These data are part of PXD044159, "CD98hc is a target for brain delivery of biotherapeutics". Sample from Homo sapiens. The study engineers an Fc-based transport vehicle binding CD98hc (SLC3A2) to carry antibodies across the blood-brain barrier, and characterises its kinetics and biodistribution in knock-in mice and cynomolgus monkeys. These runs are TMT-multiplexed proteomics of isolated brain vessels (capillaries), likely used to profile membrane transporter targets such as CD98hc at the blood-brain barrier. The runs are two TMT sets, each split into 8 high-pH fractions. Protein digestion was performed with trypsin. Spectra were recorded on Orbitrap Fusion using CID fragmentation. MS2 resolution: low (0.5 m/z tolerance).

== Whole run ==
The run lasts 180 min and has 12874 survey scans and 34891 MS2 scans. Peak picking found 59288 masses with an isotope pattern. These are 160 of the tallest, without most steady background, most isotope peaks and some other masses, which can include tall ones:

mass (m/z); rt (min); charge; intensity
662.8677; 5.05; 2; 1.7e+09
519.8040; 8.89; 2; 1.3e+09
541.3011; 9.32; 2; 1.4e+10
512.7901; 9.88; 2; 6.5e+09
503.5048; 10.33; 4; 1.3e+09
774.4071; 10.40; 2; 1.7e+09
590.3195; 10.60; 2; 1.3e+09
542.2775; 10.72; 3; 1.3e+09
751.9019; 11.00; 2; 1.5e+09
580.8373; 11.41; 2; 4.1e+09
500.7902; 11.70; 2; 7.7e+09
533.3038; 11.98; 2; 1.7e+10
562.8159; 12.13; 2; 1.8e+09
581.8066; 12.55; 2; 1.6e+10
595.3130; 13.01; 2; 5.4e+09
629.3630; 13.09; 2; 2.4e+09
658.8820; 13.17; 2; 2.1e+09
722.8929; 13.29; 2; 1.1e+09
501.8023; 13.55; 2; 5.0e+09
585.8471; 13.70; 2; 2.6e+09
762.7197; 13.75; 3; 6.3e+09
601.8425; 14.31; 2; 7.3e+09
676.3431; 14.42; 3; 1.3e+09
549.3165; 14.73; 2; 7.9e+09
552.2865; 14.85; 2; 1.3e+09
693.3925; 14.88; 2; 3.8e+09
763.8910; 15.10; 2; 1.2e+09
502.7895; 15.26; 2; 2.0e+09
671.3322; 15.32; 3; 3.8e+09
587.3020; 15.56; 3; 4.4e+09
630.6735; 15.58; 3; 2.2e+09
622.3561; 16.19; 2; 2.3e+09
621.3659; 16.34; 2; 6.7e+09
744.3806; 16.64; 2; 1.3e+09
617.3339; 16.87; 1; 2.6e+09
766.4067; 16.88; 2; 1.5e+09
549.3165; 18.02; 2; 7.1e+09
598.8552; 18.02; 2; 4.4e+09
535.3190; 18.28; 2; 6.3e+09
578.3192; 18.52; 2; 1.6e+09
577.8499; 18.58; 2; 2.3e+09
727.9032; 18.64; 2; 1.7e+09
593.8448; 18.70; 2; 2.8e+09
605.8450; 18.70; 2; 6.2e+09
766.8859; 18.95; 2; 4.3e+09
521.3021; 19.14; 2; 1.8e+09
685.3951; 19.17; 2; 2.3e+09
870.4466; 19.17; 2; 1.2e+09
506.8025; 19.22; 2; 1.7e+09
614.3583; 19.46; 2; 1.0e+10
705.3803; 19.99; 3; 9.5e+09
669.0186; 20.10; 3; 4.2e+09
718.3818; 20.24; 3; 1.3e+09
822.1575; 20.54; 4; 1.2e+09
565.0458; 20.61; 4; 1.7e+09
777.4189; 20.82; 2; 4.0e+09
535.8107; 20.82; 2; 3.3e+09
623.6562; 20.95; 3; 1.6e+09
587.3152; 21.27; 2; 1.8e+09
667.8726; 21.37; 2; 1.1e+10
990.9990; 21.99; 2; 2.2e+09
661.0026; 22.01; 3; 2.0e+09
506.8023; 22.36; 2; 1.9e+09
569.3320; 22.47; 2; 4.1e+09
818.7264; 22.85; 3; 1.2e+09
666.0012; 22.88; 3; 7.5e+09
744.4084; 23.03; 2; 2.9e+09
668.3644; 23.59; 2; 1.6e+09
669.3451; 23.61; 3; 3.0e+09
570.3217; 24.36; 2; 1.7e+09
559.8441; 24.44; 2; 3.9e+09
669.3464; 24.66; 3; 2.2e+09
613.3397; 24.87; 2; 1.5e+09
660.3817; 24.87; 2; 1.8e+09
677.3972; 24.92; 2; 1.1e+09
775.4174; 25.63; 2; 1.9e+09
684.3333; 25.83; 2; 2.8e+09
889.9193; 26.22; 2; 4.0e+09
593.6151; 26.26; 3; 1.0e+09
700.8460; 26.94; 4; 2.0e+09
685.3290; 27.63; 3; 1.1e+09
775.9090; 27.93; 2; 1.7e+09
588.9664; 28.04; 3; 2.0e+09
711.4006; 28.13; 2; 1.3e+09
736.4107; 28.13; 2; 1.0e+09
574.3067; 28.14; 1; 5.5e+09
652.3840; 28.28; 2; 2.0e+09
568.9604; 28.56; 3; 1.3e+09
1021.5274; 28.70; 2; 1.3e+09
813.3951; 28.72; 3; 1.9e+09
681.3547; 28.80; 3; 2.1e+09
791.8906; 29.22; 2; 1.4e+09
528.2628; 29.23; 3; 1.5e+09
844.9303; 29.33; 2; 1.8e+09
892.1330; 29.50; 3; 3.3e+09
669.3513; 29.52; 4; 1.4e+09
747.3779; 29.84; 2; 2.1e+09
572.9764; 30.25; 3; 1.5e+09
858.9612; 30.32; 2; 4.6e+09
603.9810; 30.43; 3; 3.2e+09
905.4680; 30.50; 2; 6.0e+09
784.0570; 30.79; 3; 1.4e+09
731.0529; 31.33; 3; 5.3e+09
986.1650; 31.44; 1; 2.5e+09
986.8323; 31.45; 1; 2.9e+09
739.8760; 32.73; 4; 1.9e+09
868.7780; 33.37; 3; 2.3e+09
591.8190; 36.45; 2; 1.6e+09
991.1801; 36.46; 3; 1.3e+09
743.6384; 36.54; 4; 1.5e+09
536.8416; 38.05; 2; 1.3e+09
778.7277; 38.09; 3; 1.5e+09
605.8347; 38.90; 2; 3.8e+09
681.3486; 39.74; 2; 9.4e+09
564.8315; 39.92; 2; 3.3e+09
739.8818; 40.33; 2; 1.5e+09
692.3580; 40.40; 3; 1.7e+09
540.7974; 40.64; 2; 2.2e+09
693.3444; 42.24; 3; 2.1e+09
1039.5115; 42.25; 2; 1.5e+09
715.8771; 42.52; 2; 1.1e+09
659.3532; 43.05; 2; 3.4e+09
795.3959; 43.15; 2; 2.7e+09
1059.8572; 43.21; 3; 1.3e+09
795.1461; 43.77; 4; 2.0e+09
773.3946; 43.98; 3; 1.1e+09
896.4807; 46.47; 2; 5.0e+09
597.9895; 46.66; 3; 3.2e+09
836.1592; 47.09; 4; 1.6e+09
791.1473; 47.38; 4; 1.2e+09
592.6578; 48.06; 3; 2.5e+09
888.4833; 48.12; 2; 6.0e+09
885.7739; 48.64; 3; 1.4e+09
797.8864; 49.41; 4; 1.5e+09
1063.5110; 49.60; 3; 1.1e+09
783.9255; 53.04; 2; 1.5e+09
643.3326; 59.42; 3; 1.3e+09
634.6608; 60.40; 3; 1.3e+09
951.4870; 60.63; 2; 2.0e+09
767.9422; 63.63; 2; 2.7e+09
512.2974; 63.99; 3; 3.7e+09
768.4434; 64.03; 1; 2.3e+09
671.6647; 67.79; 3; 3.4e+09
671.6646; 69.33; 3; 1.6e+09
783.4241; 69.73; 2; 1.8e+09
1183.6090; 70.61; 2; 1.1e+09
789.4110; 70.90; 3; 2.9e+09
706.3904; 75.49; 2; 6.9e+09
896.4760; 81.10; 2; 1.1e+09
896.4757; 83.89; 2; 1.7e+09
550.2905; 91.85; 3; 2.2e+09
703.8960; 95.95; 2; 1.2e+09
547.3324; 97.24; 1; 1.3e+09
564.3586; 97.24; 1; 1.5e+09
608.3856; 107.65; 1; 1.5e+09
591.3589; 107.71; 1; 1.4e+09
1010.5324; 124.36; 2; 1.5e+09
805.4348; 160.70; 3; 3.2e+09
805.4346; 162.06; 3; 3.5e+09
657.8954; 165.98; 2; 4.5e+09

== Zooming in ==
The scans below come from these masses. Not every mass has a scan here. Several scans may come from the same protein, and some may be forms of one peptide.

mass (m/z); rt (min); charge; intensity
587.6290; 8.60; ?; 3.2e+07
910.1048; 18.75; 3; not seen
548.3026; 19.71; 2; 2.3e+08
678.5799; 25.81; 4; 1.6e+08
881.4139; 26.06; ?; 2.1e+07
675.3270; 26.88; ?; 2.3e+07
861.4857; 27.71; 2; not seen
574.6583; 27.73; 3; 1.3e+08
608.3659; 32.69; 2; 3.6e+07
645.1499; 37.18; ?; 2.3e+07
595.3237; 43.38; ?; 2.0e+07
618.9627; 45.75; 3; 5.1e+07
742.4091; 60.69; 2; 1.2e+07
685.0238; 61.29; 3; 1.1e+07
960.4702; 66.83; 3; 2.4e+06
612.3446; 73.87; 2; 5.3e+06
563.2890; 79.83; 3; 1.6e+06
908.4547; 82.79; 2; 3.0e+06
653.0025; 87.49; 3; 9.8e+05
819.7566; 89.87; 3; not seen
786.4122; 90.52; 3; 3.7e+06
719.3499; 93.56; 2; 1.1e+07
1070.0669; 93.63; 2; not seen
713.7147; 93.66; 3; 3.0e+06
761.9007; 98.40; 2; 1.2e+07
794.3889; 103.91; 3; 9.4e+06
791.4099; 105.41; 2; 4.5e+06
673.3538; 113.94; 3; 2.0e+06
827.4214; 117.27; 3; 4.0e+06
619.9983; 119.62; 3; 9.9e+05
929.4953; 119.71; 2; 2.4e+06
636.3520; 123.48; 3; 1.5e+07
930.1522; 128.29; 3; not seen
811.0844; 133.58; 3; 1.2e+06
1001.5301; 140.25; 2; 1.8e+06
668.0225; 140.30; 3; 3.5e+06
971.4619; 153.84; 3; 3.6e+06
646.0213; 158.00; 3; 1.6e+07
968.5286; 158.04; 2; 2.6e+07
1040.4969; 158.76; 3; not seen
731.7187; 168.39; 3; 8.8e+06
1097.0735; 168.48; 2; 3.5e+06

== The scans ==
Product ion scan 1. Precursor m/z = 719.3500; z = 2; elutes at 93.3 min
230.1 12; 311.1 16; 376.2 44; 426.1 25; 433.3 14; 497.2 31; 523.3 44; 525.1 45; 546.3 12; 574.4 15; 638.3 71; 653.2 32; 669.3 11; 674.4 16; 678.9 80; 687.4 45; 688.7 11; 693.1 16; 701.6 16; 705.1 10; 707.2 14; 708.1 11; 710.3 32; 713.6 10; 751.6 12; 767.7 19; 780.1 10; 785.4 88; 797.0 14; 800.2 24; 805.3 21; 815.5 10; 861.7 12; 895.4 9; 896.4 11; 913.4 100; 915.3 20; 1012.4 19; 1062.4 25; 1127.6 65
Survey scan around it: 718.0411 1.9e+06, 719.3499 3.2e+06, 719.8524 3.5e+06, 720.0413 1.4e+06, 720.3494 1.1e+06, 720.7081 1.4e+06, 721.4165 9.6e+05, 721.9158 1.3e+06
Rank 1: YM[Oxidation]DVQFDFK[TMT6plex]
Confidence: confident
Fragment annotation: {"b2": 311.1, "y1": 376.2, "b3": 426.1, "y2": 523.3, "b4": 525.1, "y3": 638.3, "b5": 653.2, "precursor-18^2+": 710.3, "y4": 785.4, "b6": 800.2, "y5-18": 895.4, "y5-17": 896.4, "y5": 913.4, "b7": 915.3, "y6": 1012.4, "b8": 1062.4, "y7": 1127.6}

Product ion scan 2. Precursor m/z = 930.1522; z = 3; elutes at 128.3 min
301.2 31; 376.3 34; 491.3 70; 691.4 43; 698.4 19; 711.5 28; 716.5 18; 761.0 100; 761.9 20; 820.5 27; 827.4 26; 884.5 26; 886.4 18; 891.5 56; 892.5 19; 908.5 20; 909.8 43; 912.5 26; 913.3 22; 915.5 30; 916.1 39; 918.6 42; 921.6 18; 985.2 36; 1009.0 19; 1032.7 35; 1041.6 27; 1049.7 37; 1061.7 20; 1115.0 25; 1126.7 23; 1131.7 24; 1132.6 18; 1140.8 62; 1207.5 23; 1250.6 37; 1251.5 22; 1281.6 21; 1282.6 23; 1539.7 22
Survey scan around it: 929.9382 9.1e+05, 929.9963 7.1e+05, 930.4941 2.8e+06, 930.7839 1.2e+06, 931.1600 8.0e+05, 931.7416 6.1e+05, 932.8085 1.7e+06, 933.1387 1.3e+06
Rank 1: [TMT6plex]-APPPSLTDC[Carbamidomethyl]IGTVDSR[Deamidated]AESIDK[TMT6plex]
Confidence: possible
Fragment annotation: {"b1": 301.2, "y1": 376.3, "y2": 491.3, "y4": 691.4, "b12-18^2+": 711.5, "b13-18^2+": 761.0, "y5": 820.5, "b14^2+": 827.4, "y6": 891.5, "y6 iso1": 892.5, "b17^2+": 985.2, "b18^2+": 1049.7, "b20-18^2+": 1140.8, "b21^2+": 1207.5, "y9": 1250.6, "y9 iso1": 1251.5, "b10": 1281.6}

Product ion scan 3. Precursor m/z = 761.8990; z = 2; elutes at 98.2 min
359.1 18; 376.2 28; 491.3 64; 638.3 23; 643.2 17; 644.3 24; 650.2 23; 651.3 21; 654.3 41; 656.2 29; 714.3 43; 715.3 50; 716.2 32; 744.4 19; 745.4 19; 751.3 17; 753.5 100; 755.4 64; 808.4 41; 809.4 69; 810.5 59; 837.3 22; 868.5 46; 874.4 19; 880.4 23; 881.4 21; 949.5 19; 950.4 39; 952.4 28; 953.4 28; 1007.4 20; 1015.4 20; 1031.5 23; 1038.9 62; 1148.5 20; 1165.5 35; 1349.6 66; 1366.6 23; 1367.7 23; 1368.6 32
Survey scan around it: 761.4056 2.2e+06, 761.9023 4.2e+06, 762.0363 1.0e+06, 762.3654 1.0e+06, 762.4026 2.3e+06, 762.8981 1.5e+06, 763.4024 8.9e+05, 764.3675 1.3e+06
Rank 1: [TMT6plex]-EYQWIGLNDR
Confidence: probable
Fragment annotation: {"b1": 359.1, "b3": 650.2, "a4": 808.4, "b5": 949.5}

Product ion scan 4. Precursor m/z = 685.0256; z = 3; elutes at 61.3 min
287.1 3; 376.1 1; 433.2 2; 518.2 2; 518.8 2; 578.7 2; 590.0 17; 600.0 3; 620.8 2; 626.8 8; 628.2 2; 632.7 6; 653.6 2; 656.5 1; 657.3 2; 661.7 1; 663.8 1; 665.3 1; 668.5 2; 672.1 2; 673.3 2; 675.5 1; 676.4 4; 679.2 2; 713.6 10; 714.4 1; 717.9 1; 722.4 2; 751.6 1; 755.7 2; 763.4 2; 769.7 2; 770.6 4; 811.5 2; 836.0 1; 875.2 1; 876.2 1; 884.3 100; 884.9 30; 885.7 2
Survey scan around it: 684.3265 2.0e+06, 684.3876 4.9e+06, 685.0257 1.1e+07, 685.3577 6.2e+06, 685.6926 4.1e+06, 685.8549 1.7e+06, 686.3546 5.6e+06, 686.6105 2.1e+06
Rank 1: TGQPMINLYTDRETGK[TMT6plex]
Confidence: confident
Fragment annotation: {"b3": 287.1, "y13^3+": 590.0, "y8^2+": 600.0, "y14-18^3+ or y14-17^3+": 626.8, "y14^3+": 632.7, "y10^2+": 713.6, "y13^2+": 884.3}

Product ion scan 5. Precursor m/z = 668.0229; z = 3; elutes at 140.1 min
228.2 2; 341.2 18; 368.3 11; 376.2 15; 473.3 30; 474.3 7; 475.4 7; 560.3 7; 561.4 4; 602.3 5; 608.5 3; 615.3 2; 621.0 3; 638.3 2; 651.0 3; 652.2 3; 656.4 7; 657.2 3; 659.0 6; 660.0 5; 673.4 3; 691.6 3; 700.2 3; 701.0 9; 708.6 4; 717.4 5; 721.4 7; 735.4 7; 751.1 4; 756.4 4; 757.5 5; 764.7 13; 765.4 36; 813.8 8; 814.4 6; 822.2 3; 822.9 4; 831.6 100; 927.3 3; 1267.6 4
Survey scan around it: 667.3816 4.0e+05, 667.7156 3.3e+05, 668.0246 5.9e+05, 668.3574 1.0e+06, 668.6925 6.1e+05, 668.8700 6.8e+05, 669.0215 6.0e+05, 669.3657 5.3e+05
Rank 1: NLIPMDPNGLSDPYVK[TMT6plex]
Confidence: confident
Fragment annotation: {"b2": 228.2, "b3": 341.2, "y4^2+": 368.3, "y1": 376.2, "y9-18^2+": 602.3, "y3": 638.3, "y10-18^2+": 651.0, "y4": 735.4, "b14^2+": 764.7, "b15^2+": 813.8, "y13^2+": 831.6, "b12": 1267.6}

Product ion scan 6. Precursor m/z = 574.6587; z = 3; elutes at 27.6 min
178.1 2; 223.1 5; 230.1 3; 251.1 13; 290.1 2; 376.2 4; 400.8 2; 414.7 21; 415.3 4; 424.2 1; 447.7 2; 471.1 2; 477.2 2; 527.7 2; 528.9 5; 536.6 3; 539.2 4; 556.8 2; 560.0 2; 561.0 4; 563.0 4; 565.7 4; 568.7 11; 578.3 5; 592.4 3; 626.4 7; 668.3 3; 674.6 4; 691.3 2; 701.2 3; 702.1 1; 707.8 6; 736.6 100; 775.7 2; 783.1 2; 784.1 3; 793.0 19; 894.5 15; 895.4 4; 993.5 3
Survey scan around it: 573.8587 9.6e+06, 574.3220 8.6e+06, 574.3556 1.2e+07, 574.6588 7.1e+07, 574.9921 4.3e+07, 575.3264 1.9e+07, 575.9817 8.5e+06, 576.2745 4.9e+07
Rank 1: HLGYK[TMT6plex]PEEYK[TMT6plex]
Confidence: confident
Fragment annotation: {"a2": 223.1, "b2": 251.1, "b3-18": 290.1, "y1": 376.2, "b5^2+": 414.7, "y5^2+": 447.7, "b4": 471.1, "b7^2+": 527.7, "y2": 539.2, "precursor-18^3+": 568.7, "b8^2+": 592.4, "y6^2+": 626.4, "y3": 668.3, "y7^2+": 707.8, "y8^2+": 736.6, "y9^2+": 793.0, "y5": 894.5, "y5 iso1": 895.4}

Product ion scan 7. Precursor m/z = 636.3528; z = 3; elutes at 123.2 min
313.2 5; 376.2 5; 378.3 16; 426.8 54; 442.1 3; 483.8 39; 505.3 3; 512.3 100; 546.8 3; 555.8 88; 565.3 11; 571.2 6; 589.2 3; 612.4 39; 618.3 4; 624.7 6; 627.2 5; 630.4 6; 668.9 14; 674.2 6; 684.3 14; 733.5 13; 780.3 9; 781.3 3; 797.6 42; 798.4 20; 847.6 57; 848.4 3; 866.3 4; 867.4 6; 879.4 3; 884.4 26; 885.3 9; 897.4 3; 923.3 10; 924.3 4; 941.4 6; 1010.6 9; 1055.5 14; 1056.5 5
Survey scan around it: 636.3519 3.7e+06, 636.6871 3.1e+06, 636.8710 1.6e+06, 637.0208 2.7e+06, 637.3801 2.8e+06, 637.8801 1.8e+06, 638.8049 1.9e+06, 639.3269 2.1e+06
Rank 1: NVVEELLSGNPHIEK[TMT6plex]
Confidence: confident
Fragment annotation: {"b3": 313.2, "y1": 376.2, "y4^2+": 378.3, "y5^2+": 426.8, "b4": 442.1, "y6^2+": 483.8, "y2": 505.3, "y7^2+": 512.3, "y8-18^2+": 546.8, "y8^2+": 555.8, "y13^3+": 565.3, "b5": 571.2, "y9^2+": 612.4, "y3": 618.3, "precursor-18^3+": 630.4, "y10^2+": 668.9, "b6": 684.3, "y11^2+": 733.5, "b7-17": 780.3, "b7-17 iso1": 781.3, "y12^2+": 797.6, "y13^2+": 847.6, "b8-18": 866.3, "b8-17": 867.4, "b8": 884.4, "b8 iso1": 885.3, "y14^2+": 897.4, "b9-18": 923.3, "b9-18 iso1": 924.3, "b9": 941.4, "b10": 1055.5, "b10 iso1": 1056.5}

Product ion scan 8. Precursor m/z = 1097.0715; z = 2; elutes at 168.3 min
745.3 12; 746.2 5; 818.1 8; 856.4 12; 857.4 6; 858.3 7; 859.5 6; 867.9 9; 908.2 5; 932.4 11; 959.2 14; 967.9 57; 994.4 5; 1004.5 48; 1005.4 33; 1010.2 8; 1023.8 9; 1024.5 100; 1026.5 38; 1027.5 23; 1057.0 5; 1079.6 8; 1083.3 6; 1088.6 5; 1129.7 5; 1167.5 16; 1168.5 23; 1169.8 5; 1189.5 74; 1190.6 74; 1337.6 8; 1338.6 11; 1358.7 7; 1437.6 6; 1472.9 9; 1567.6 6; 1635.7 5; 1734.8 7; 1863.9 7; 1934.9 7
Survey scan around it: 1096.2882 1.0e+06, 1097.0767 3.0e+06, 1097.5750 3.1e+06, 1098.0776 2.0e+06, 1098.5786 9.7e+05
Rank 1: [TMT6plex]-LDNGQVGLYPANYVEAIQ
Confidence: possible
Fragment annotation: {"b6": 856.4, "b6 iso1": 857.4, "y9": 1004.5, "y9 iso1": 1005.4, "b8": 1026.5, "b8 iso1": 1027.5, "y10": 1167.5, "b9": 1189.5, "y12": 1337.6}

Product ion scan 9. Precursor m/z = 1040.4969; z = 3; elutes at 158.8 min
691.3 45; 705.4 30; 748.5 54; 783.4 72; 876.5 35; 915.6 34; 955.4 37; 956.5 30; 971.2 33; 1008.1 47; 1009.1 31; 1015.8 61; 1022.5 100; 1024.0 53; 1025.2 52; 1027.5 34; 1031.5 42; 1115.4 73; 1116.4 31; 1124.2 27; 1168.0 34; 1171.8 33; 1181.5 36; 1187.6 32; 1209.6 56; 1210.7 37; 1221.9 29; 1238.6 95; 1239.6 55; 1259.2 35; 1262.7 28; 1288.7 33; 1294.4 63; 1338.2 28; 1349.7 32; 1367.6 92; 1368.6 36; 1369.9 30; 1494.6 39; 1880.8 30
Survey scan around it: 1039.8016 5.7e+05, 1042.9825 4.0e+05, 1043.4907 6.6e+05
Rank 1: [TMT6plex]-SEQEEYEAEGIAWEPVQYFN[Deamidated]NK[TMT6plex]
Confidence: possible
Lower-ranked matches: [TMT6plex]-SEQEEYEAEGIAWEPVQYFNN[Deamidated]K[TMT6plex] [unlikely]
Fragment annotation under the best match: {"b12^2+": 783.4, "b13^2+": 876.5, "y5": 915.6, "b7": 1124.2, "b11": 1494.6, "b14": 1880.8}

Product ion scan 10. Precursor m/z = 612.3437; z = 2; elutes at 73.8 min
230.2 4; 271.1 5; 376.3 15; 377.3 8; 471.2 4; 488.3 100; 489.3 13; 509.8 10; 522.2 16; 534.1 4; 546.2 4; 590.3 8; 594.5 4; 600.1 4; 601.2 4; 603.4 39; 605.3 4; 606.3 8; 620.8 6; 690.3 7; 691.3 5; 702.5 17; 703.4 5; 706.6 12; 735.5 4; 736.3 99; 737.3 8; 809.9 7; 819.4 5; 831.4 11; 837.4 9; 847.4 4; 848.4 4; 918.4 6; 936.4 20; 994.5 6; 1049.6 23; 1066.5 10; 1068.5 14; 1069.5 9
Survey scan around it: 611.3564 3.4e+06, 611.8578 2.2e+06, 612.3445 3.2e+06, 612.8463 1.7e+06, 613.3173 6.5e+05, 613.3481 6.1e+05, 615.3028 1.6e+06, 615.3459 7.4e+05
Rank 1: [TMT6plex]-YEVDTVLR
Confidence: confident
Fragment annotation: {"y2-17": 271.1, "y4-17": 471.2, "y4": 488.3, "y4 iso1": 489.3, "b2": 522.2, "y6": 702.5, "y6 iso1": 703.4, "b4": 736.3, "b4 iso1": 737.3, "b5-18": 819.4, "y7": 831.4, "b5": 837.4, "b6-18": 918.4, "b6": 936.4, "b7": 1049.6}

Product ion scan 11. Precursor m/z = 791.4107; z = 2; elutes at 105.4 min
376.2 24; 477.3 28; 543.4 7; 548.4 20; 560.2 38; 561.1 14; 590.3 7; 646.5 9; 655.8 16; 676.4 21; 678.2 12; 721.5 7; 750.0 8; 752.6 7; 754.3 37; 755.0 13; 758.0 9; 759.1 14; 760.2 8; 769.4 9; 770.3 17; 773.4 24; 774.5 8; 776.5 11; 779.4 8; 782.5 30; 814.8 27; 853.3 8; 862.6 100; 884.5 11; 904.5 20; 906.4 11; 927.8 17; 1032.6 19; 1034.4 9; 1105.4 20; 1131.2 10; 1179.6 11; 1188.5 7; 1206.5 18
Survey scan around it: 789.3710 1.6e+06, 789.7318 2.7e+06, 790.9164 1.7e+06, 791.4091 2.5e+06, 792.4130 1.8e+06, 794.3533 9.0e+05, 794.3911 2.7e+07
Rank 1: DGVMFQIDQATK[TMT6plex]
Confidence: confident
Fragment annotation: {"y1": 376.2, "y2": 477.3, "y3": 548.4, "y8^2+": 590.3, "y9^2+": 655.8, "y4": 676.4, "b6": 678.2, "y5-18": 773.4, "y5-18 iso1": 774.5, "precursor-18^2+": 782.5, "y6": 904.5, "b8": 906.4, "y7": 1032.6, "b9": 1034.4, "b10": 1105.4, "y8": 1179.6, "b11-18": 1188.5, "b11": 1206.5}

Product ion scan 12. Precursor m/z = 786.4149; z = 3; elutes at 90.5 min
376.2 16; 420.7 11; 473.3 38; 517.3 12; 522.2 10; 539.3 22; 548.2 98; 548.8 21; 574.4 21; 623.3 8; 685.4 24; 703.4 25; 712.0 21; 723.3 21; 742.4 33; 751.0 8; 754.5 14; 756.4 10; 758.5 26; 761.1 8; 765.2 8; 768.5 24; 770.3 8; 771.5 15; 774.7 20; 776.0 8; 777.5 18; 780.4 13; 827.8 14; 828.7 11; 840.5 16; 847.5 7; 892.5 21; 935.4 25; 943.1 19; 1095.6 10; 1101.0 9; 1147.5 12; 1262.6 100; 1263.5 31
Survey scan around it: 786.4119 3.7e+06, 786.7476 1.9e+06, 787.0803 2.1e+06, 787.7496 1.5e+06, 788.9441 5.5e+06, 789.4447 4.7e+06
Rank 1: [TMT6plex]-VC[Carbamidomethyl]AYPDVIDPSAHETPK[TMT6plex]
Confidence: confident
Fragment annotation: {"y1": 376.2, "y5^2+": 420.7, "y2": 473.3, "y8-18^2+": 539.3, "y8^2+": 548.2, "y3": 574.4, "y4-18": 685.4, "y4": 703.4, "y11^2+": 712.0, "b4": 723.3, "precursor-18^3+": 780.4, "b13^2+": 827.8, "y5": 840.5, "b14^2+": 892.5, "b6": 935.4, "b15^2+": 943.1, "y8": 1095.6, "b8": 1147.5, "b9": 1262.6, "b9 iso1": 1263.5}

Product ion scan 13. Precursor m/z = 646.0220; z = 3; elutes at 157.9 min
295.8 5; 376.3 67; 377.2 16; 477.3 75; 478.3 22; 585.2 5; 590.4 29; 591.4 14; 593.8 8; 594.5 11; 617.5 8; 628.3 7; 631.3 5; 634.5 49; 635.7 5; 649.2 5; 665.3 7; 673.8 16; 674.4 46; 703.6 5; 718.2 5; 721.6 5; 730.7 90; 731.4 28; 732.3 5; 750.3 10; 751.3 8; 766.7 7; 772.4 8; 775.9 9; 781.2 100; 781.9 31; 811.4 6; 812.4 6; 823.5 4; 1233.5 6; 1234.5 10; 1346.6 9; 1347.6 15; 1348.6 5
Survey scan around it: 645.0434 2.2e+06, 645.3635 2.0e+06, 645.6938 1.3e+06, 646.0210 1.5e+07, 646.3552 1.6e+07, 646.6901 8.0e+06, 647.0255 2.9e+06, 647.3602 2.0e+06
Rank 1: DGTIDFTPGSELLITK[TMT6plex]
Confidence: confident
Fragment annotation: {"y3^2+": 295.8, "y1": 376.3, "y1 iso1": 377.2, "y2": 477.3, "y2 iso1": 478.3, "y3": 590.4, "y3 iso1": 591.4, "y9^2+": 593.8, "b12^2+": 617.5, "b6-18": 631.3, "b6": 649.2, "b13^2+": 673.8, "y4": 703.6, "y11^2+": 718.2, "b14-18^2+": 721.6, "b14^2+": 730.7, "b7": 750.3, "y12^2+": 775.9, "b15^2+": 781.2, "b12": 1233.5, "b13": 1346.6}

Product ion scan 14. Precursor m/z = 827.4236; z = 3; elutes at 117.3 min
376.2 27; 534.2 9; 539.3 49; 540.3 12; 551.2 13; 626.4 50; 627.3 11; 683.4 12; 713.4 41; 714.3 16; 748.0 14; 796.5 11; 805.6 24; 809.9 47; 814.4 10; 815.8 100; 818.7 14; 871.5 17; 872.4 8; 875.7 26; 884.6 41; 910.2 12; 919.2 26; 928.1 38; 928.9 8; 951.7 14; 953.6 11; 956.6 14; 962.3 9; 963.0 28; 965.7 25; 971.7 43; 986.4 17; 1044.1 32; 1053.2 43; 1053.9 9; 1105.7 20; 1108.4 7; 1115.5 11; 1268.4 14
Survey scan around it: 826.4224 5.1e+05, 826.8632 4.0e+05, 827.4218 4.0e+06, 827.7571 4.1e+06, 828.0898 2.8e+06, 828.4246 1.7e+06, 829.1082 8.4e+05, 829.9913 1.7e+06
Rank 1: QHSVVPSQIFELEDGTSSYK[TMT6plex]
Confidence: confident
Fragment annotation: {"y1": 376.2, "b5-17": 534.2, "y2": 539.3, "y2 iso1": 540.3, "b5": 551.2, "y3": 626.4, "y3 iso1": 627.3, "b12^2+": 683.4, "y4": 713.4, "y4 iso1": 714.3, "b13^2+": 748.0, "b14^2+": 805.6, "y12^2+": 809.9, "y5": 814.4, "y6": 871.5, "y6 iso1": 872.4, "b16^2+": 884.6, "b17^2+": 928.1, "y15-18^2+": 956.6, "b18-17^2+ or b18-18^2+": 963.0, "y15^2+": 965.7, "b18^2+": 971.7, "y7": 986.4, "b19-18^2+": 1044.1, "b19^2+": 1053.2, "y18^2+": 1108.4, "y8": 1115.5}

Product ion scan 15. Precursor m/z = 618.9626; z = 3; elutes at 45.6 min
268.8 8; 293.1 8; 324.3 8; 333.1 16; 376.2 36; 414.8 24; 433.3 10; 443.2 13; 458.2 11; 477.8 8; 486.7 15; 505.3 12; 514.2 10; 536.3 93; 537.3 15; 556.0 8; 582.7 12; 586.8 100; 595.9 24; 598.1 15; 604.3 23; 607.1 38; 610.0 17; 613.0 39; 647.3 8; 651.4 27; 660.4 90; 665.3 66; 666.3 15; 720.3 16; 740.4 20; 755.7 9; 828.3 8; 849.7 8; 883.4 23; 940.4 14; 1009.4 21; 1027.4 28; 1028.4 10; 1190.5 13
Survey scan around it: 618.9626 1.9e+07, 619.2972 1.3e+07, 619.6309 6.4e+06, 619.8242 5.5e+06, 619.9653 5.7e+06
Rank 1: unidentified

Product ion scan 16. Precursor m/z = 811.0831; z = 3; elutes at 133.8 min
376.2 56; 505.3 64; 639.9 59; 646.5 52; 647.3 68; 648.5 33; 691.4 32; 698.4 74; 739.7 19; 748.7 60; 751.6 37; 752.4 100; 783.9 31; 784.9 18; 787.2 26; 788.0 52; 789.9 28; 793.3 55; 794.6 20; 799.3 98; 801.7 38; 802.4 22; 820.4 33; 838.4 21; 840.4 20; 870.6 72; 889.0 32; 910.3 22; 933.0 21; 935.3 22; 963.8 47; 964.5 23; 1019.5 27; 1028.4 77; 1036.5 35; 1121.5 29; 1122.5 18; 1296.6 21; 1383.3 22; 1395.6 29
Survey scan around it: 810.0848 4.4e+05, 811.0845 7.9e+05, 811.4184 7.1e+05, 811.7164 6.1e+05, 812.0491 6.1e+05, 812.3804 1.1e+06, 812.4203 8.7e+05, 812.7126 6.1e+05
Rank 1: [TMT6plex]-TFLETSTDTAVTN[Deamidated]EWEK[TMT6plex]
Confidence: probable
Fragment annotation: {"y1": 376.2, "y2": 505.3, "b10-18^2+": 639.9, "y3": 691.4, "b11^2+": 698.4, "b12^2+": 748.7, "y4-18": 802.4, "y4": 820.4, "y5": 935.3, "b15^2+": 963.8, "y6-17 or b16-18^2+": 1019.5, "b16^2+": 1028.4, "y6": 1036.5, "b10": 1296.6, "b11": 1395.6}

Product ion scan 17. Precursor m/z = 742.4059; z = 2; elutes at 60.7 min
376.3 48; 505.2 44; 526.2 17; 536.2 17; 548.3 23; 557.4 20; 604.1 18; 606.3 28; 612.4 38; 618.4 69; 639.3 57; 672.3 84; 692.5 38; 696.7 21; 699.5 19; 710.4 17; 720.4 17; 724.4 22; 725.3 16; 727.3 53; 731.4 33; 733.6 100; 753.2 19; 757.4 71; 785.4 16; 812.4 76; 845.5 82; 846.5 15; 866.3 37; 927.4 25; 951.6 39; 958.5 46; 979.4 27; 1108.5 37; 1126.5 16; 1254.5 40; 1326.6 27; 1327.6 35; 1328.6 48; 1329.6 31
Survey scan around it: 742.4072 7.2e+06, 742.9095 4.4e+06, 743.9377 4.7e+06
Rank 1: VC[Carbamidomethyl]EHLNLLEK[TMT6plex]
Confidence: probable
Fragment annotation: {"y1": 376.3, "y2": 505.2, "b4": 526.2, "y7^2+": 548.3, "y3": 618.4, "b5": 639.3, "y4": 731.4, "precursor-18^2+": 733.6, "b6": 753.2, "y5": 845.5, "y5 iso1": 846.5, "b7": 866.3, "y6": 958.5, "b8": 979.4, "b9": 1108.5}

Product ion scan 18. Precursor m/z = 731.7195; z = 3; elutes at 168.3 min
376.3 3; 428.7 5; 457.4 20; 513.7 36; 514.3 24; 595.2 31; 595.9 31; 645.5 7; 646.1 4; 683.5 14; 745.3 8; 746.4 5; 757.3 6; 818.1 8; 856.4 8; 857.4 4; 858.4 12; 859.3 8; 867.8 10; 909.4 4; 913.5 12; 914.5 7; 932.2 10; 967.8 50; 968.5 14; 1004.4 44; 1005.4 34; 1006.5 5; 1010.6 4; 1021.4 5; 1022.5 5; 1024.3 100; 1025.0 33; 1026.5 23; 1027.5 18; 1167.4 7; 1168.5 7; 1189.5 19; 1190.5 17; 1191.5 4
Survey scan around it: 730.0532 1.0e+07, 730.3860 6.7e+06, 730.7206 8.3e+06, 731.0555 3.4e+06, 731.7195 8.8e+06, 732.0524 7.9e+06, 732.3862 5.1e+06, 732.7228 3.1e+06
Rank 1: [TMT6plex]-LDNGQVGLYPANYVEAIQ
Confidence: probable
Fragment annotation: {"b7^2+": 457.4, "b8^2+": 513.7, "b9^2+": 595.2, "b5": 757.3, "b13^2+": 818.1, "b6": 856.4, "b6 iso1": 857.4, "b14-18^2+": 858.4, "b14^2+": 867.8, "b7": 913.5, "b7 iso1": 914.5, "b15^2+": 932.2, "b16^2+": 967.8, "y9": 1004.4, "y9 iso1": 1005.4, "b17^2+": 1024.3, "b8": 1026.5, "b8 iso1": 1027.5, "y10": 1167.4, "b9": 1189.5, "b9 iso1": 1190.5}

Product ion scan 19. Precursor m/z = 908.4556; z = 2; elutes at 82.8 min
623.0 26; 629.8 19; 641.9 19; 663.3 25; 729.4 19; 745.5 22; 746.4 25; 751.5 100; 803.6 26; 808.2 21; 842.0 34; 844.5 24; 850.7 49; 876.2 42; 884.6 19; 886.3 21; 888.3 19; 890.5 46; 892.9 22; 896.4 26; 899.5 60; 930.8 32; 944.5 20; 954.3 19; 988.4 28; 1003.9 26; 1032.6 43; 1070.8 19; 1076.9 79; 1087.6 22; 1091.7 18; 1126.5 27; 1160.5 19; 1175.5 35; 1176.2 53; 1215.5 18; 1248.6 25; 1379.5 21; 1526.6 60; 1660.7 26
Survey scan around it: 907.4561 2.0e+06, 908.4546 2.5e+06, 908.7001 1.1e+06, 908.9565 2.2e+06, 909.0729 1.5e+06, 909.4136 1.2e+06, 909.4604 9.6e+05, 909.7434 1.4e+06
Rank 1: [TMT6plex]-GVNTGAVGSYIYDRD
Confidence: confident
Fragment annotation: {"y5-18": 663.3, "b6": 729.4, "b14^2+": 842.0, "y6": 844.5, "precursor-18^2+": 899.5, "a9": 944.5, "y8": 988.4, "y9": 1087.6, "y11": 1215.5, "b11": 1248.6, "b13": 1526.6}

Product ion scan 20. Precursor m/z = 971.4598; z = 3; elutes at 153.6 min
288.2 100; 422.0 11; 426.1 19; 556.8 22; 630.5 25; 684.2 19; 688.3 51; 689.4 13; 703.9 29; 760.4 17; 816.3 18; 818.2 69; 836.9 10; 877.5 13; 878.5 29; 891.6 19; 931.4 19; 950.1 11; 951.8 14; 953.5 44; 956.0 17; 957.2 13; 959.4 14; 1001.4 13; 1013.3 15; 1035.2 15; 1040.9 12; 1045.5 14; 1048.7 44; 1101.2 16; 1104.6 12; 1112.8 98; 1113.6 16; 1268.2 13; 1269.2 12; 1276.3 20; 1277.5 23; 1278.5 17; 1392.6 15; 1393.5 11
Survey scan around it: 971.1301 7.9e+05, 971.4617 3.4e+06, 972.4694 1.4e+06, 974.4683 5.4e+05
Rank 1: [TMT6plex]-EIENYPHFFLDFENAQPTEGER isolated at M+1
Confidence: likely
Lower-ranked matches: [TMT6plex]-EIENYPHFFLDFEN[Deamidated]AQPTEGER [unlikely]
Fragment annotation under the best match: {"b7^2+": 556.8, "b8^2+ or y11-18^2+": 630.5, "y6": 688.3, "y6 iso1": 689.4, "b9^2+": 703.9, "b10^2+": 760.4, "y7": 816.3, "b11^2+": 818.2, "b5": 878.5, "b12^2+ or y15-18^2+": 891.6, "b13^2+": 956.0, "y9": 1001.4, "b14^2+": 1013.3, "b15^2+": 1048.7, "b16^2+": 1112.8, "b19^2+": 1276.3, "y11": 1277.5, "y11 iso1": 1278.5, "y12": 1392.6, "y12 iso1": 1393.5}

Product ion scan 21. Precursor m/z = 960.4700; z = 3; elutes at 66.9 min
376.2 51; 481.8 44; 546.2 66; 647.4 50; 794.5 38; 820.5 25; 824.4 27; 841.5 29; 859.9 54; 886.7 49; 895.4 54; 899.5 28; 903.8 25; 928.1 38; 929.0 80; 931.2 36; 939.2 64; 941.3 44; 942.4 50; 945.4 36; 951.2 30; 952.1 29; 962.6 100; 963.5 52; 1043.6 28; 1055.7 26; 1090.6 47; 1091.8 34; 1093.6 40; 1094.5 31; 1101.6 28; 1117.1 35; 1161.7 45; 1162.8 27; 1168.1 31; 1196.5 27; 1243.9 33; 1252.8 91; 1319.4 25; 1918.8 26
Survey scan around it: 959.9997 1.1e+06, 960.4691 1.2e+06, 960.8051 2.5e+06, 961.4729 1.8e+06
Rank 1: VVHASGDASYSAGDSGDAAAQPAFTGIK[TMT6plex]
Confidence: probable
Fragment annotation: {"y1": 376.2, "y7^2+": 481.8, "y3 or y8^2+": 546.2, "y4": 647.4, "y5": 794.5, "b9": 824.4, "b19^2+": 859.9, "b20^2+": 895.4, "y17^2+": 903.8, "y7": 962.6, "y7 iso1": 963.5, "b23^2+": 1043.6, "y8": 1090.6, "y8 iso1": 1091.8, "b24^2+": 1117.1, "y9": 1161.7, "y9 iso1": 1162.8, "b26^2+": 1196.5, "b27^2+": 1252.8}

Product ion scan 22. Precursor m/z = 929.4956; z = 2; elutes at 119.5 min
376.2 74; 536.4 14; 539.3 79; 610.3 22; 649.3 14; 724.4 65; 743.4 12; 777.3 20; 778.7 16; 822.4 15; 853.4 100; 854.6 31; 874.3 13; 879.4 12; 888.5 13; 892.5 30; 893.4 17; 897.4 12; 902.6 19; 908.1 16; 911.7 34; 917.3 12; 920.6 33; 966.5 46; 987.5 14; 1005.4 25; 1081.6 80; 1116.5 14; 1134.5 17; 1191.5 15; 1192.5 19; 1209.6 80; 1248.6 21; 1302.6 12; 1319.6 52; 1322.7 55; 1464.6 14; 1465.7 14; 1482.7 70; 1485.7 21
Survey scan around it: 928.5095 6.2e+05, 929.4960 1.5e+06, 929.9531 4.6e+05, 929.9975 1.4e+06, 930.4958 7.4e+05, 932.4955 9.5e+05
Rank 1: ITSAYLQDIENAYK[TMT6plex]
Confidence: confident
Fragment annotation: {"y1": 376.2, "b5": 536.4, "y2": 539.3, "y3": 610.3, "b6": 649.3, "y4": 724.4, "y10^2+": 743.4, "b7": 777.3, "y12^2+": 822.4, "y5": 853.4, "y5 iso1": 854.6, "b8-18": 874.3, "b8": 892.5, "b8 iso1": 893.4, "precursor-18^2+": 920.6, "y6": 966.5, "b9-18": 987.5, "b9": 1005.4, "y7": 1081.6, "b10-18": 1116.5, "b10": 1134.5, "y8-17": 1192.5, "y8": 1209.6, "b11": 1248.6, "b12-17": 1302.6, "b12": 1319.6, "y9": 1322.7, "b13-18": 1464.6, "b13-17": 1465.7, "b13": 1482.7, "y10": 1485.7}

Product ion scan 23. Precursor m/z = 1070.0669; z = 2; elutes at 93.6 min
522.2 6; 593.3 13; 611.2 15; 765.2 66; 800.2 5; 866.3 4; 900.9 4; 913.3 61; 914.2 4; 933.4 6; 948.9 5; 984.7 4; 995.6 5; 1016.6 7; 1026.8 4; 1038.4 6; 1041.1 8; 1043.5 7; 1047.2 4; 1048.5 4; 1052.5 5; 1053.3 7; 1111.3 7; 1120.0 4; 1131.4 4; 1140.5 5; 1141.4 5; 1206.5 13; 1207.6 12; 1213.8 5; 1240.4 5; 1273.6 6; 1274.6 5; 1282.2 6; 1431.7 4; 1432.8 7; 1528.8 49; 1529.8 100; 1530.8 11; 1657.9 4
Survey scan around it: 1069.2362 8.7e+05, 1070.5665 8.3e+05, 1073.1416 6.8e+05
Rank 1: ATAAPAGAPPQPQDLEFTK[TMT6plex]
Confidence: probable
Fragment annotation: {"b7-18": 522.2, "b8-18": 593.3, "b8": 611.2, "y11^2+": 765.2, "y5": 866.3, "y15^2+": 913.3, "b11": 933.4, "b13-18": 1140.5, "b13-17": 1141.4, "y8": 1206.5, "b14": 1273.6, "b14 iso1": 1274.6, "y10": 1431.7, "y11": 1528.8}

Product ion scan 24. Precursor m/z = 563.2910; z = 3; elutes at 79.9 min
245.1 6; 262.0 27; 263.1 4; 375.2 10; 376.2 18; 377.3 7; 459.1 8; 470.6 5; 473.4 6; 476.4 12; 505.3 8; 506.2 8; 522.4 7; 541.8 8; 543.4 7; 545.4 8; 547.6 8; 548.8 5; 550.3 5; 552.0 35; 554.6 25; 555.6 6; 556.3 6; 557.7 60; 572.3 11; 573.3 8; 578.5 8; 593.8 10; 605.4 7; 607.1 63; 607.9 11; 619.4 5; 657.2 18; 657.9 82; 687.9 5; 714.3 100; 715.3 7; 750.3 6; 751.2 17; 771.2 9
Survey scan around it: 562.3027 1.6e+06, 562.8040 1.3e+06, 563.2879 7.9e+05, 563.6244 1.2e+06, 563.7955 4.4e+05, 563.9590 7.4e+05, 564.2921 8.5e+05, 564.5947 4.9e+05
Rank 1: none found

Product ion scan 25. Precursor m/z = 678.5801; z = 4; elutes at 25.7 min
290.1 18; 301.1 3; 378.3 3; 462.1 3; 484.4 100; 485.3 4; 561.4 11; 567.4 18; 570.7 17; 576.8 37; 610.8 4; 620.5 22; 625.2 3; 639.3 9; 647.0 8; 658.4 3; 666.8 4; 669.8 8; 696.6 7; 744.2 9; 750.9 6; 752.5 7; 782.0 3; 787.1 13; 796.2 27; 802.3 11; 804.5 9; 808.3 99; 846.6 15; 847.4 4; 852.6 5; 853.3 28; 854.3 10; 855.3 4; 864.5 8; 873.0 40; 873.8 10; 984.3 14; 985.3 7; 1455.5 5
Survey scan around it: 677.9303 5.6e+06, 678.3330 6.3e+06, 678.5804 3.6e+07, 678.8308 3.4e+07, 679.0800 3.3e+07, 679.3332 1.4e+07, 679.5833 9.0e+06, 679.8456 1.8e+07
Rank 1: [TMT6plex]-APK[TMT6plex]PDGPGGGPGGSHMGGNYGDDR
Confidence: confident
Fragment annotation: {"y2": 290.1, "b1": 301.1, "b3^2+": 378.3, "y4": 462.1, "b5^2+": 484.4, "b7^2+ or y10^2+": 561.4, "b15^3+": 576.8, "b16^3+ or y20^3+": 620.5, "y5": 625.2, "b17^3+": 639.3, "b10^2+": 647.0, "b18^3+": 658.4, "b19^3+": 696.6, "b20^3+": 750.9, "b13^2+": 752.5, "b14-18^2+ or y17-18^2+": 787.1, "y23^3+": 804.5, "b22^3+": 808.3, "b23^3+": 846.6, "b4": 852.6, "y8": 853.3, "y8 iso1": 854.3, "y19^2+": 873.0, "y9": 984.3, "y9 iso1": 985.3}

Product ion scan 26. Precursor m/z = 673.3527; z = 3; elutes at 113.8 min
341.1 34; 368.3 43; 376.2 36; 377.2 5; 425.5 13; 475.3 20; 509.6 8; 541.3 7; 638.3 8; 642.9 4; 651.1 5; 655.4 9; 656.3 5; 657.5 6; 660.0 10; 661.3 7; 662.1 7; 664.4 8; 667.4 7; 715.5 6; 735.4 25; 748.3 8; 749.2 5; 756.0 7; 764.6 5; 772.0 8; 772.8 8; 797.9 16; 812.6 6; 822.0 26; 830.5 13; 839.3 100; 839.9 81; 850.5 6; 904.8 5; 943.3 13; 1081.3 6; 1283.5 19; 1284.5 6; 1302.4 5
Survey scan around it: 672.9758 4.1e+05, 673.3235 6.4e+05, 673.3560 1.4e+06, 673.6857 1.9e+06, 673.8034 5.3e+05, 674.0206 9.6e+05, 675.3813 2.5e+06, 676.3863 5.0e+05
Compared with scan 5, this peptide measures about 15.99 Da heavier. Recurring here: that scan's b3, y1, y3, y4 and y4^2+. Moved by the same mass, divided by the ion's charge: that scan's b12 to 1283.5, b14^2+ to 772.8, b15^2+ to 822.0, y13^2+ to 839.3.
Rank 1: NLIPM[Oxidation]DPNGLSDPYVK[TMT6plex]
Confidence: likely
Lower-ranked matches: NLIP[Oxidation]MDPNGLSDPYVK[TMT6plex] [unlikely]; NLIPMDP[Oxidation]NGLSDPYVK[TMT6plex] [unlikely]
Fragment annotation under the best match: {"b3": 341.1, "y4^2+": 368.3, "y1": 376.2, "y1 iso1": 377.2, "y2": 475.3, "b10^2+": 541.3, "y3": 638.3, "y10^2+": 660.0, "precursor-18^3+": 667.4, "y4": 735.4, "b14^2+": 772.8, "b15^2+": 822.0, "y13-18^2+": 830.5, "y13^2+": 839.3, "y5": 850.5, "b10": 1081.3, "b12": 1283.5, "b12 iso1": 1284.5}

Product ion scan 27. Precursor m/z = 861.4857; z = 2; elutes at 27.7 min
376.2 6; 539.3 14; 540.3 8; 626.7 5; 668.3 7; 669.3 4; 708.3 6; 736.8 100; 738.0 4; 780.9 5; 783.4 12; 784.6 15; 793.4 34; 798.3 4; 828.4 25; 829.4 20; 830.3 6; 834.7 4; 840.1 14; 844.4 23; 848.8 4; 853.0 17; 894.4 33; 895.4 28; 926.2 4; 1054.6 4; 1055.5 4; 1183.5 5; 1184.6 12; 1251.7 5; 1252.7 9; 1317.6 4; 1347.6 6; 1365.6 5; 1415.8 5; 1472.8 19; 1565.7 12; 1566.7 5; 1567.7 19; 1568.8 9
The same neutral mass as scan 6, in a different charge state and at about the same time. Shared peaks include that scan's y1, y2, y3, y5, y8^2+ and y9^2+.
Rank 1: HLGYK[TMT6plex]PEEYK[TMT6plex]
Confidence: confident
Fragment annotation: {"y1": 376.2, "y2": 539.3, "y3": 668.3, "y8^2+": 736.8, "y9^2+": 793.4, "b5": 828.4, "y5": 894.4, "b7": 1054.6, "b8": 1183.5, "y6": 1251.7, "y9-17": 1567.7, "y9-17 iso1": 1568.8}

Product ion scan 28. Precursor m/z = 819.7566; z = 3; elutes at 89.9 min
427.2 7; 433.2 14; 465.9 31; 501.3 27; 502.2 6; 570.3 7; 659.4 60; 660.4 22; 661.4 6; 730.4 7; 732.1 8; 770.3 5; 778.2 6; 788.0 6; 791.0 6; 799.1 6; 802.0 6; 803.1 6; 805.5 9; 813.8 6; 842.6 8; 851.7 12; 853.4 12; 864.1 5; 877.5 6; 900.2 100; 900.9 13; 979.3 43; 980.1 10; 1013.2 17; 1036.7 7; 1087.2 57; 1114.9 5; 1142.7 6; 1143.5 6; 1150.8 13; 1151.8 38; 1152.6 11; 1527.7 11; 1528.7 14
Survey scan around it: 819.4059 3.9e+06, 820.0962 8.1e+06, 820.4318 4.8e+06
Rank 1: [TMT6plex]-GVN[Deamidated]TGAVGSYIYDRDPEGK[TMT6plex]
Confidence: confident
Fragment annotation: {"y2": 433.2, "y6^2+": 465.9, "b3": 501.3, "b3 iso1": 502.2, "y4 or b5": 659.4, "b6": 730.4, "precursor-18^3+": 813.8, "b14^2+": 842.6, "y14^2+ or b15^2+": 900.2, "y16^2+": 979.3, "b17^2+": 1013.2, "y17^2+": 1036.7, "b13": 1527.7}

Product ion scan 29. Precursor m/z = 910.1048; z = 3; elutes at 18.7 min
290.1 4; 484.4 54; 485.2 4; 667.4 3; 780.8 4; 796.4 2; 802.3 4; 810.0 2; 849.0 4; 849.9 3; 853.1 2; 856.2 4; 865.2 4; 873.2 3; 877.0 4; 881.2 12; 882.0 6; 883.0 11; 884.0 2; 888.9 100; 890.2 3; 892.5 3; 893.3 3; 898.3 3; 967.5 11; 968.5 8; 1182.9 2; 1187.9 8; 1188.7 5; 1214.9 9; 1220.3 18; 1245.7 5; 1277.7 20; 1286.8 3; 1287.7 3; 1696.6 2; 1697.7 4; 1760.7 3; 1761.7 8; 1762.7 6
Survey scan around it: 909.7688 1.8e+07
Rank 1: [TMT6plex]-APK[TMT6plex]PDGP[Oxidation]GGGPGGSHMGGN[Deamidated]YGDDR
Confidence: unlikely
Lower-ranked matches: [TMT6plex]-APK[TMT6plex]PDGPGGGPGGSHM[Oxidation]GGNYGDDR isolated at M+1 [unlikely]; [TMT6plex]-APK[TMT6plex]PDGPGGGP[Oxidation]GGSHMGGN[Deamidated]YGDDR [unlikely]
Fragment annotation under the best match: {"y2": 290.1, "b5^2+": 484.4, "y17^2+": 796.4, "y23^3+": 810.0, "y18^2+": 853.1, "y19^2+": 881.2, "b5": 967.5, "b5 iso1": 968.5, "y23^2+": 1214.9, "b22^2+": 1220.3, "b23^2+": 1277.7, "y19": 1761.7, "y19 iso1": 1762.7}

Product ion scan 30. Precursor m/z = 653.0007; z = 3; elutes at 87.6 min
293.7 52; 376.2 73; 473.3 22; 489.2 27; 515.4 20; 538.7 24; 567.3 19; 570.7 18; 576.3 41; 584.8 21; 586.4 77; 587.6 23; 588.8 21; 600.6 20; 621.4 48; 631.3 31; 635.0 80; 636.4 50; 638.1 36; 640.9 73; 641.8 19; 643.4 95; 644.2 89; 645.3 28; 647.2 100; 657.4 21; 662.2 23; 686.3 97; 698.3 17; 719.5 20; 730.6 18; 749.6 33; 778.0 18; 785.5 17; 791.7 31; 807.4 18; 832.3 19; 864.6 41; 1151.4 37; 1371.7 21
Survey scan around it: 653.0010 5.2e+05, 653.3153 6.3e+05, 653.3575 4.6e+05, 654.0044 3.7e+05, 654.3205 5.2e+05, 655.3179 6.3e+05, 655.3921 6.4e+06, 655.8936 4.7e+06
Rank 1: [TMT6plex]-LGC[Carbamidomethyl]EEM[Oxidation]EGYGPLK[TMT6plex]
Confidence: confident
Fragment annotation: {"y3^2+": 293.7, "y1": 376.2, "y2": 489.2, "b7-18^2+": 538.7, "b8-18^2+": 567.3, "y8^2+": 570.7, "b8^2+": 576.3, "y3": 586.4, "y9^2+": 635.0, "y4": 643.4, "precursor-18^3+": 647.2, "b10^2+": 686.3, "b12^2+": 791.7, "b8": 1151.4, "b10": 1371.7}

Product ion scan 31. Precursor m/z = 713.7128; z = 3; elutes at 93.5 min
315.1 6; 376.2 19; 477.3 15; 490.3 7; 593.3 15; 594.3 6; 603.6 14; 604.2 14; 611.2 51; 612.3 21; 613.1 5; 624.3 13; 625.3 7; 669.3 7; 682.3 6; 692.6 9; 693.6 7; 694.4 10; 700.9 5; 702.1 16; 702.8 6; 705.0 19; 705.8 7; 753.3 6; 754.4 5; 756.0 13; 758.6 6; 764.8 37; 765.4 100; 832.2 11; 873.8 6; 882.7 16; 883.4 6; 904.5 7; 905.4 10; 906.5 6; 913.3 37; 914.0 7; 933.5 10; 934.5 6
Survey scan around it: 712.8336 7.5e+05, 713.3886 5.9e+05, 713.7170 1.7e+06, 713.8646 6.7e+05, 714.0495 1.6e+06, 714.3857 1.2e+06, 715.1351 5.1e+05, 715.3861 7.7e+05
Same neutral mass as scan 23, in a different charge state and at about the same time. Recurring here: scan 23's b8, b11, y11^2+ and y15^2+.
Rank 1: ATAAPAGAPPQPQDLEFTK[TMT6plex]
Confidence: probable
Fragment annotation: {"b4": 315.1, "y1": 376.2, "y2": 477.3, "b8-18": 593.3, "b8-18 iso1": 594.3, "y8^2+": 604.2, "b8": 611.2, "b8 iso1": 612.3, "y3": 624.3, "y3 iso1": 625.3, "y4": 753.3, "y11-18^2+": 756.0, "y11^2+": 764.8, "b17^2+": 832.2, "b18^2+": 882.7, "y15^2+": 913.3, "b11": 933.5, "b11 iso1": 934.5}

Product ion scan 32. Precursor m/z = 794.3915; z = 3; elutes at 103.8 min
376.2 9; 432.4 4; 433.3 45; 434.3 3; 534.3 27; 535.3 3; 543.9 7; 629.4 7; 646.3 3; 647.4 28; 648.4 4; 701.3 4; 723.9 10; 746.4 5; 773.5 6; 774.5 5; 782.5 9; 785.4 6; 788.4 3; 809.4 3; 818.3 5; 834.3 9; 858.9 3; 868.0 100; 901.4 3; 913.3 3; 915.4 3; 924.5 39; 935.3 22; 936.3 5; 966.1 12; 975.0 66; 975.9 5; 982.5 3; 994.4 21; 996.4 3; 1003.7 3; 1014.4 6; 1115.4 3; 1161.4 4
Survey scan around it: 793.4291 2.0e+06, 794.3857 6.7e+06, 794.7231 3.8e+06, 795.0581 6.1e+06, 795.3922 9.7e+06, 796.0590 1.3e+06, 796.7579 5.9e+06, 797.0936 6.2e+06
Rank 1: [TMT6plex]-C[Carbamidomethyl]EWETPEGC[Carbamidomethyl]EQVLTGK[TMT6plex]
Confidence: confident
Fragment annotation: {"y1": 376.2, "y2": 433.3, "y2 iso1": 434.3, "y3": 534.3, "y3 iso1": 535.3, "y4-18": 629.4, "y4": 647.4, "y4 iso1": 648.4, "y11^2+": 723.9, "y5": 746.4, "b11-18^2+": 809.4, "b11^2+": 818.3, "b4": 834.3, "b12-18^2+": 858.9, "b12^2+": 868.0, "b13-18^2+": 915.4, "b13^2+": 924.5, "b5": 935.3, "b5 iso1": 936.3, "b14-18^2+": 966.1, "b14^2+": 975.0, "b15-18^2+": 994.4, "y15^2+": 996.4, "b6-18": 1014.4, "b7": 1161.4}

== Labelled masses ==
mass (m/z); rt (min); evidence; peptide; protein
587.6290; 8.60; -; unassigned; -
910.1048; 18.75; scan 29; [TMT6plex]-APK[TMT6plex]PDGP[Oxidation]GGGPGGSHMGGN[Deamidated]YGDDR (only a guess); FUS, if the peptide is right
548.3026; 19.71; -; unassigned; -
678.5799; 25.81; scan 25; [TMT6plex]-APK[TMT6plex]PDGPGGGPGGSHMGGNYGDDR; FUS
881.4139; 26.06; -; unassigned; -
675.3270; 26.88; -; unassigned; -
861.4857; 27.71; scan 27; HLGYK[TMT6plex]PEEYK[TMT6plex]; MYO1C
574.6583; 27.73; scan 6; HLGYK[TMT6plex]PEEYK[TMT6plex]; MYO1C
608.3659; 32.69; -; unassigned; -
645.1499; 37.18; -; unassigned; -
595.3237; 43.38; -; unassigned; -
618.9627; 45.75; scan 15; unassigned; -
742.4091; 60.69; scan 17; VC[Carbamidomethyl]EHLNLLEK[TMT6plex]; EPB41L3 (or a close relative)
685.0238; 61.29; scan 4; TGQPMINLYTDRETGK[TMT6plex]; FUS
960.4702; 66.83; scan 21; VVHASGDASYSAGDSGDAAAQPAFTGIK[TMT6plex]; EPB41L3
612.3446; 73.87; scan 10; [TMT6plex]-YEVDTVLR; BCAN
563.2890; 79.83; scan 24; unassigned; -
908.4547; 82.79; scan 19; [TMT6plex]-GVNTGAVGSYIYDRD; CRIP2
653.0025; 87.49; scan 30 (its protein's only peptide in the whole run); [TMT6plex]-LGC[Carbamidomethyl]EEM[Oxidation]EGYGPLK[TMT6plex]; PDPK1 (or a close relative) (rests on one peptide)
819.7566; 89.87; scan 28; [TMT6plex]-GVN[Deamidated]TGAVGSYIYDRDPEGK[TMT6plex]; CRIP2
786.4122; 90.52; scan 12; [TMT6plex]-VC[Carbamidomethyl]AYPDVIDPSAHETPK[TMT6plex]; WDR47
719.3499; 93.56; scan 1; YM[Oxidation]DVQFDFK[TMT6plex]; MYO1C
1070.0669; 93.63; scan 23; ATAAPAGAPPQPQDLEFTK[TMT6plex]; UQCRC2
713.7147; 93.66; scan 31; ATAAPAGAPPQPQDLEFTK[TMT6plex]; UQCRC2
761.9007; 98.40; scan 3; [TMT6plex]-EYQWIGLNDR; BCAN
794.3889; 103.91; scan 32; [TMT6plex]-C[Carbamidomethyl]EWETPEGC[Carbamidomethyl]EQVLTGK[TMT6plex]; C4BPA
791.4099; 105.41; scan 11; DGVMFQIDQATK[TMT6plex]; EPDR1
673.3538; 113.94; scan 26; NLIPM[Oxidation]DPNGLSDPYVK[TMT6plex] (site uncertain); PRKCG (or a close relative)
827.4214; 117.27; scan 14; QHSVVPSQIFELEDGTSSYK[TMT6plex]; HNRNPLL
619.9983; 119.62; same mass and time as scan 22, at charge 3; ITSAYLQDIENAYK[TMT6plex]; NDUFA10
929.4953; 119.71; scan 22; ITSAYLQDIENAYK[TMT6plex]; NDUFA10
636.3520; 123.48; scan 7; NVVEELLSGNPHIEK[TMT6plex]; TESC
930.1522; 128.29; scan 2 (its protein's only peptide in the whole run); [TMT6plex]-APPPSLTDC[Carbamidomethyl]IGTVDSR[Deamidated]AESIDK[TMT6plex] (only a guess); CHMP5, if the peptide is right (rests on one peptide)
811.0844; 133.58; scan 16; [TMT6plex]-TFLETSTDTAVTN[Deamidated]EWEK[TMT6plex]; EPB41L3
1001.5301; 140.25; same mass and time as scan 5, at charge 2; NLIPMDPNGLSDPYVK[TMT6plex]; PRKCG (or a close relative)
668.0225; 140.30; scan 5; NLIPMDPNGLSDPYVK[TMT6plex]; PRKCG (or a close relative)
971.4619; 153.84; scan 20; [TMT6plex]-EIENYPHFFLDFENAQPTEGER isolated at M+1 (uncertain); CYRIA
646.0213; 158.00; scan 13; DGTIDFTPGSELLITK[TMT6plex]; MYO1C
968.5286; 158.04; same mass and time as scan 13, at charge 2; DGTIDFTPGSELLITK[TMT6plex]; MYO1C
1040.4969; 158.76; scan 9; [TMT6plex]-SEQEEYEAEGIAWEPVQYFN[Deamidated]NK[TMT6plex] (only a guess); MYO1C, if the peptide is right
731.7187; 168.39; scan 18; [TMT6plex]-LDNGQVGLYPANYVEAIQ; PACSIN2
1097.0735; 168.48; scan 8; [TMT6plex]-LDNGQVGLYPANYVEAIQ (uncertain); PACSIN2, if the peptide is right

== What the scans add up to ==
- Scans 1, 6, 13 and 27: 3 peptides of Unconventional myosin-Ic (MYO1C, O00159). These scans cover residues 201-209, 700-709 and 1032-1047 of its 1063 residues. Scan 9 may belong here too.
- Scans 3 and 10: 2 peptides of Brevican core protein (BCAN, Q96GW7). These scans cover residues 741-750 and 834-841 of its 911 residues.
- Scans 4 and 25: 2 peptides of RNA-binding protein FUS (FUS, P35637). These scans cover residues 317-332 and 449-472 of its 526 residues. Scan 29 may belong here too.
- Scans 16, 17 and 21: 3 peptides of Band 4.1-like protein 3 (EPB41L3, Q9Y2J2). These scans cover residues 139-148, 741-757 and 863-890 of its 1087 residues. 1 of the peptides could also come from a close relative.
- Scans 19 and 28: 2 peptides of Cysteine-rich protein 2 (CRIP2, P52943). These scans cover residues 187-205 of its 208 residues.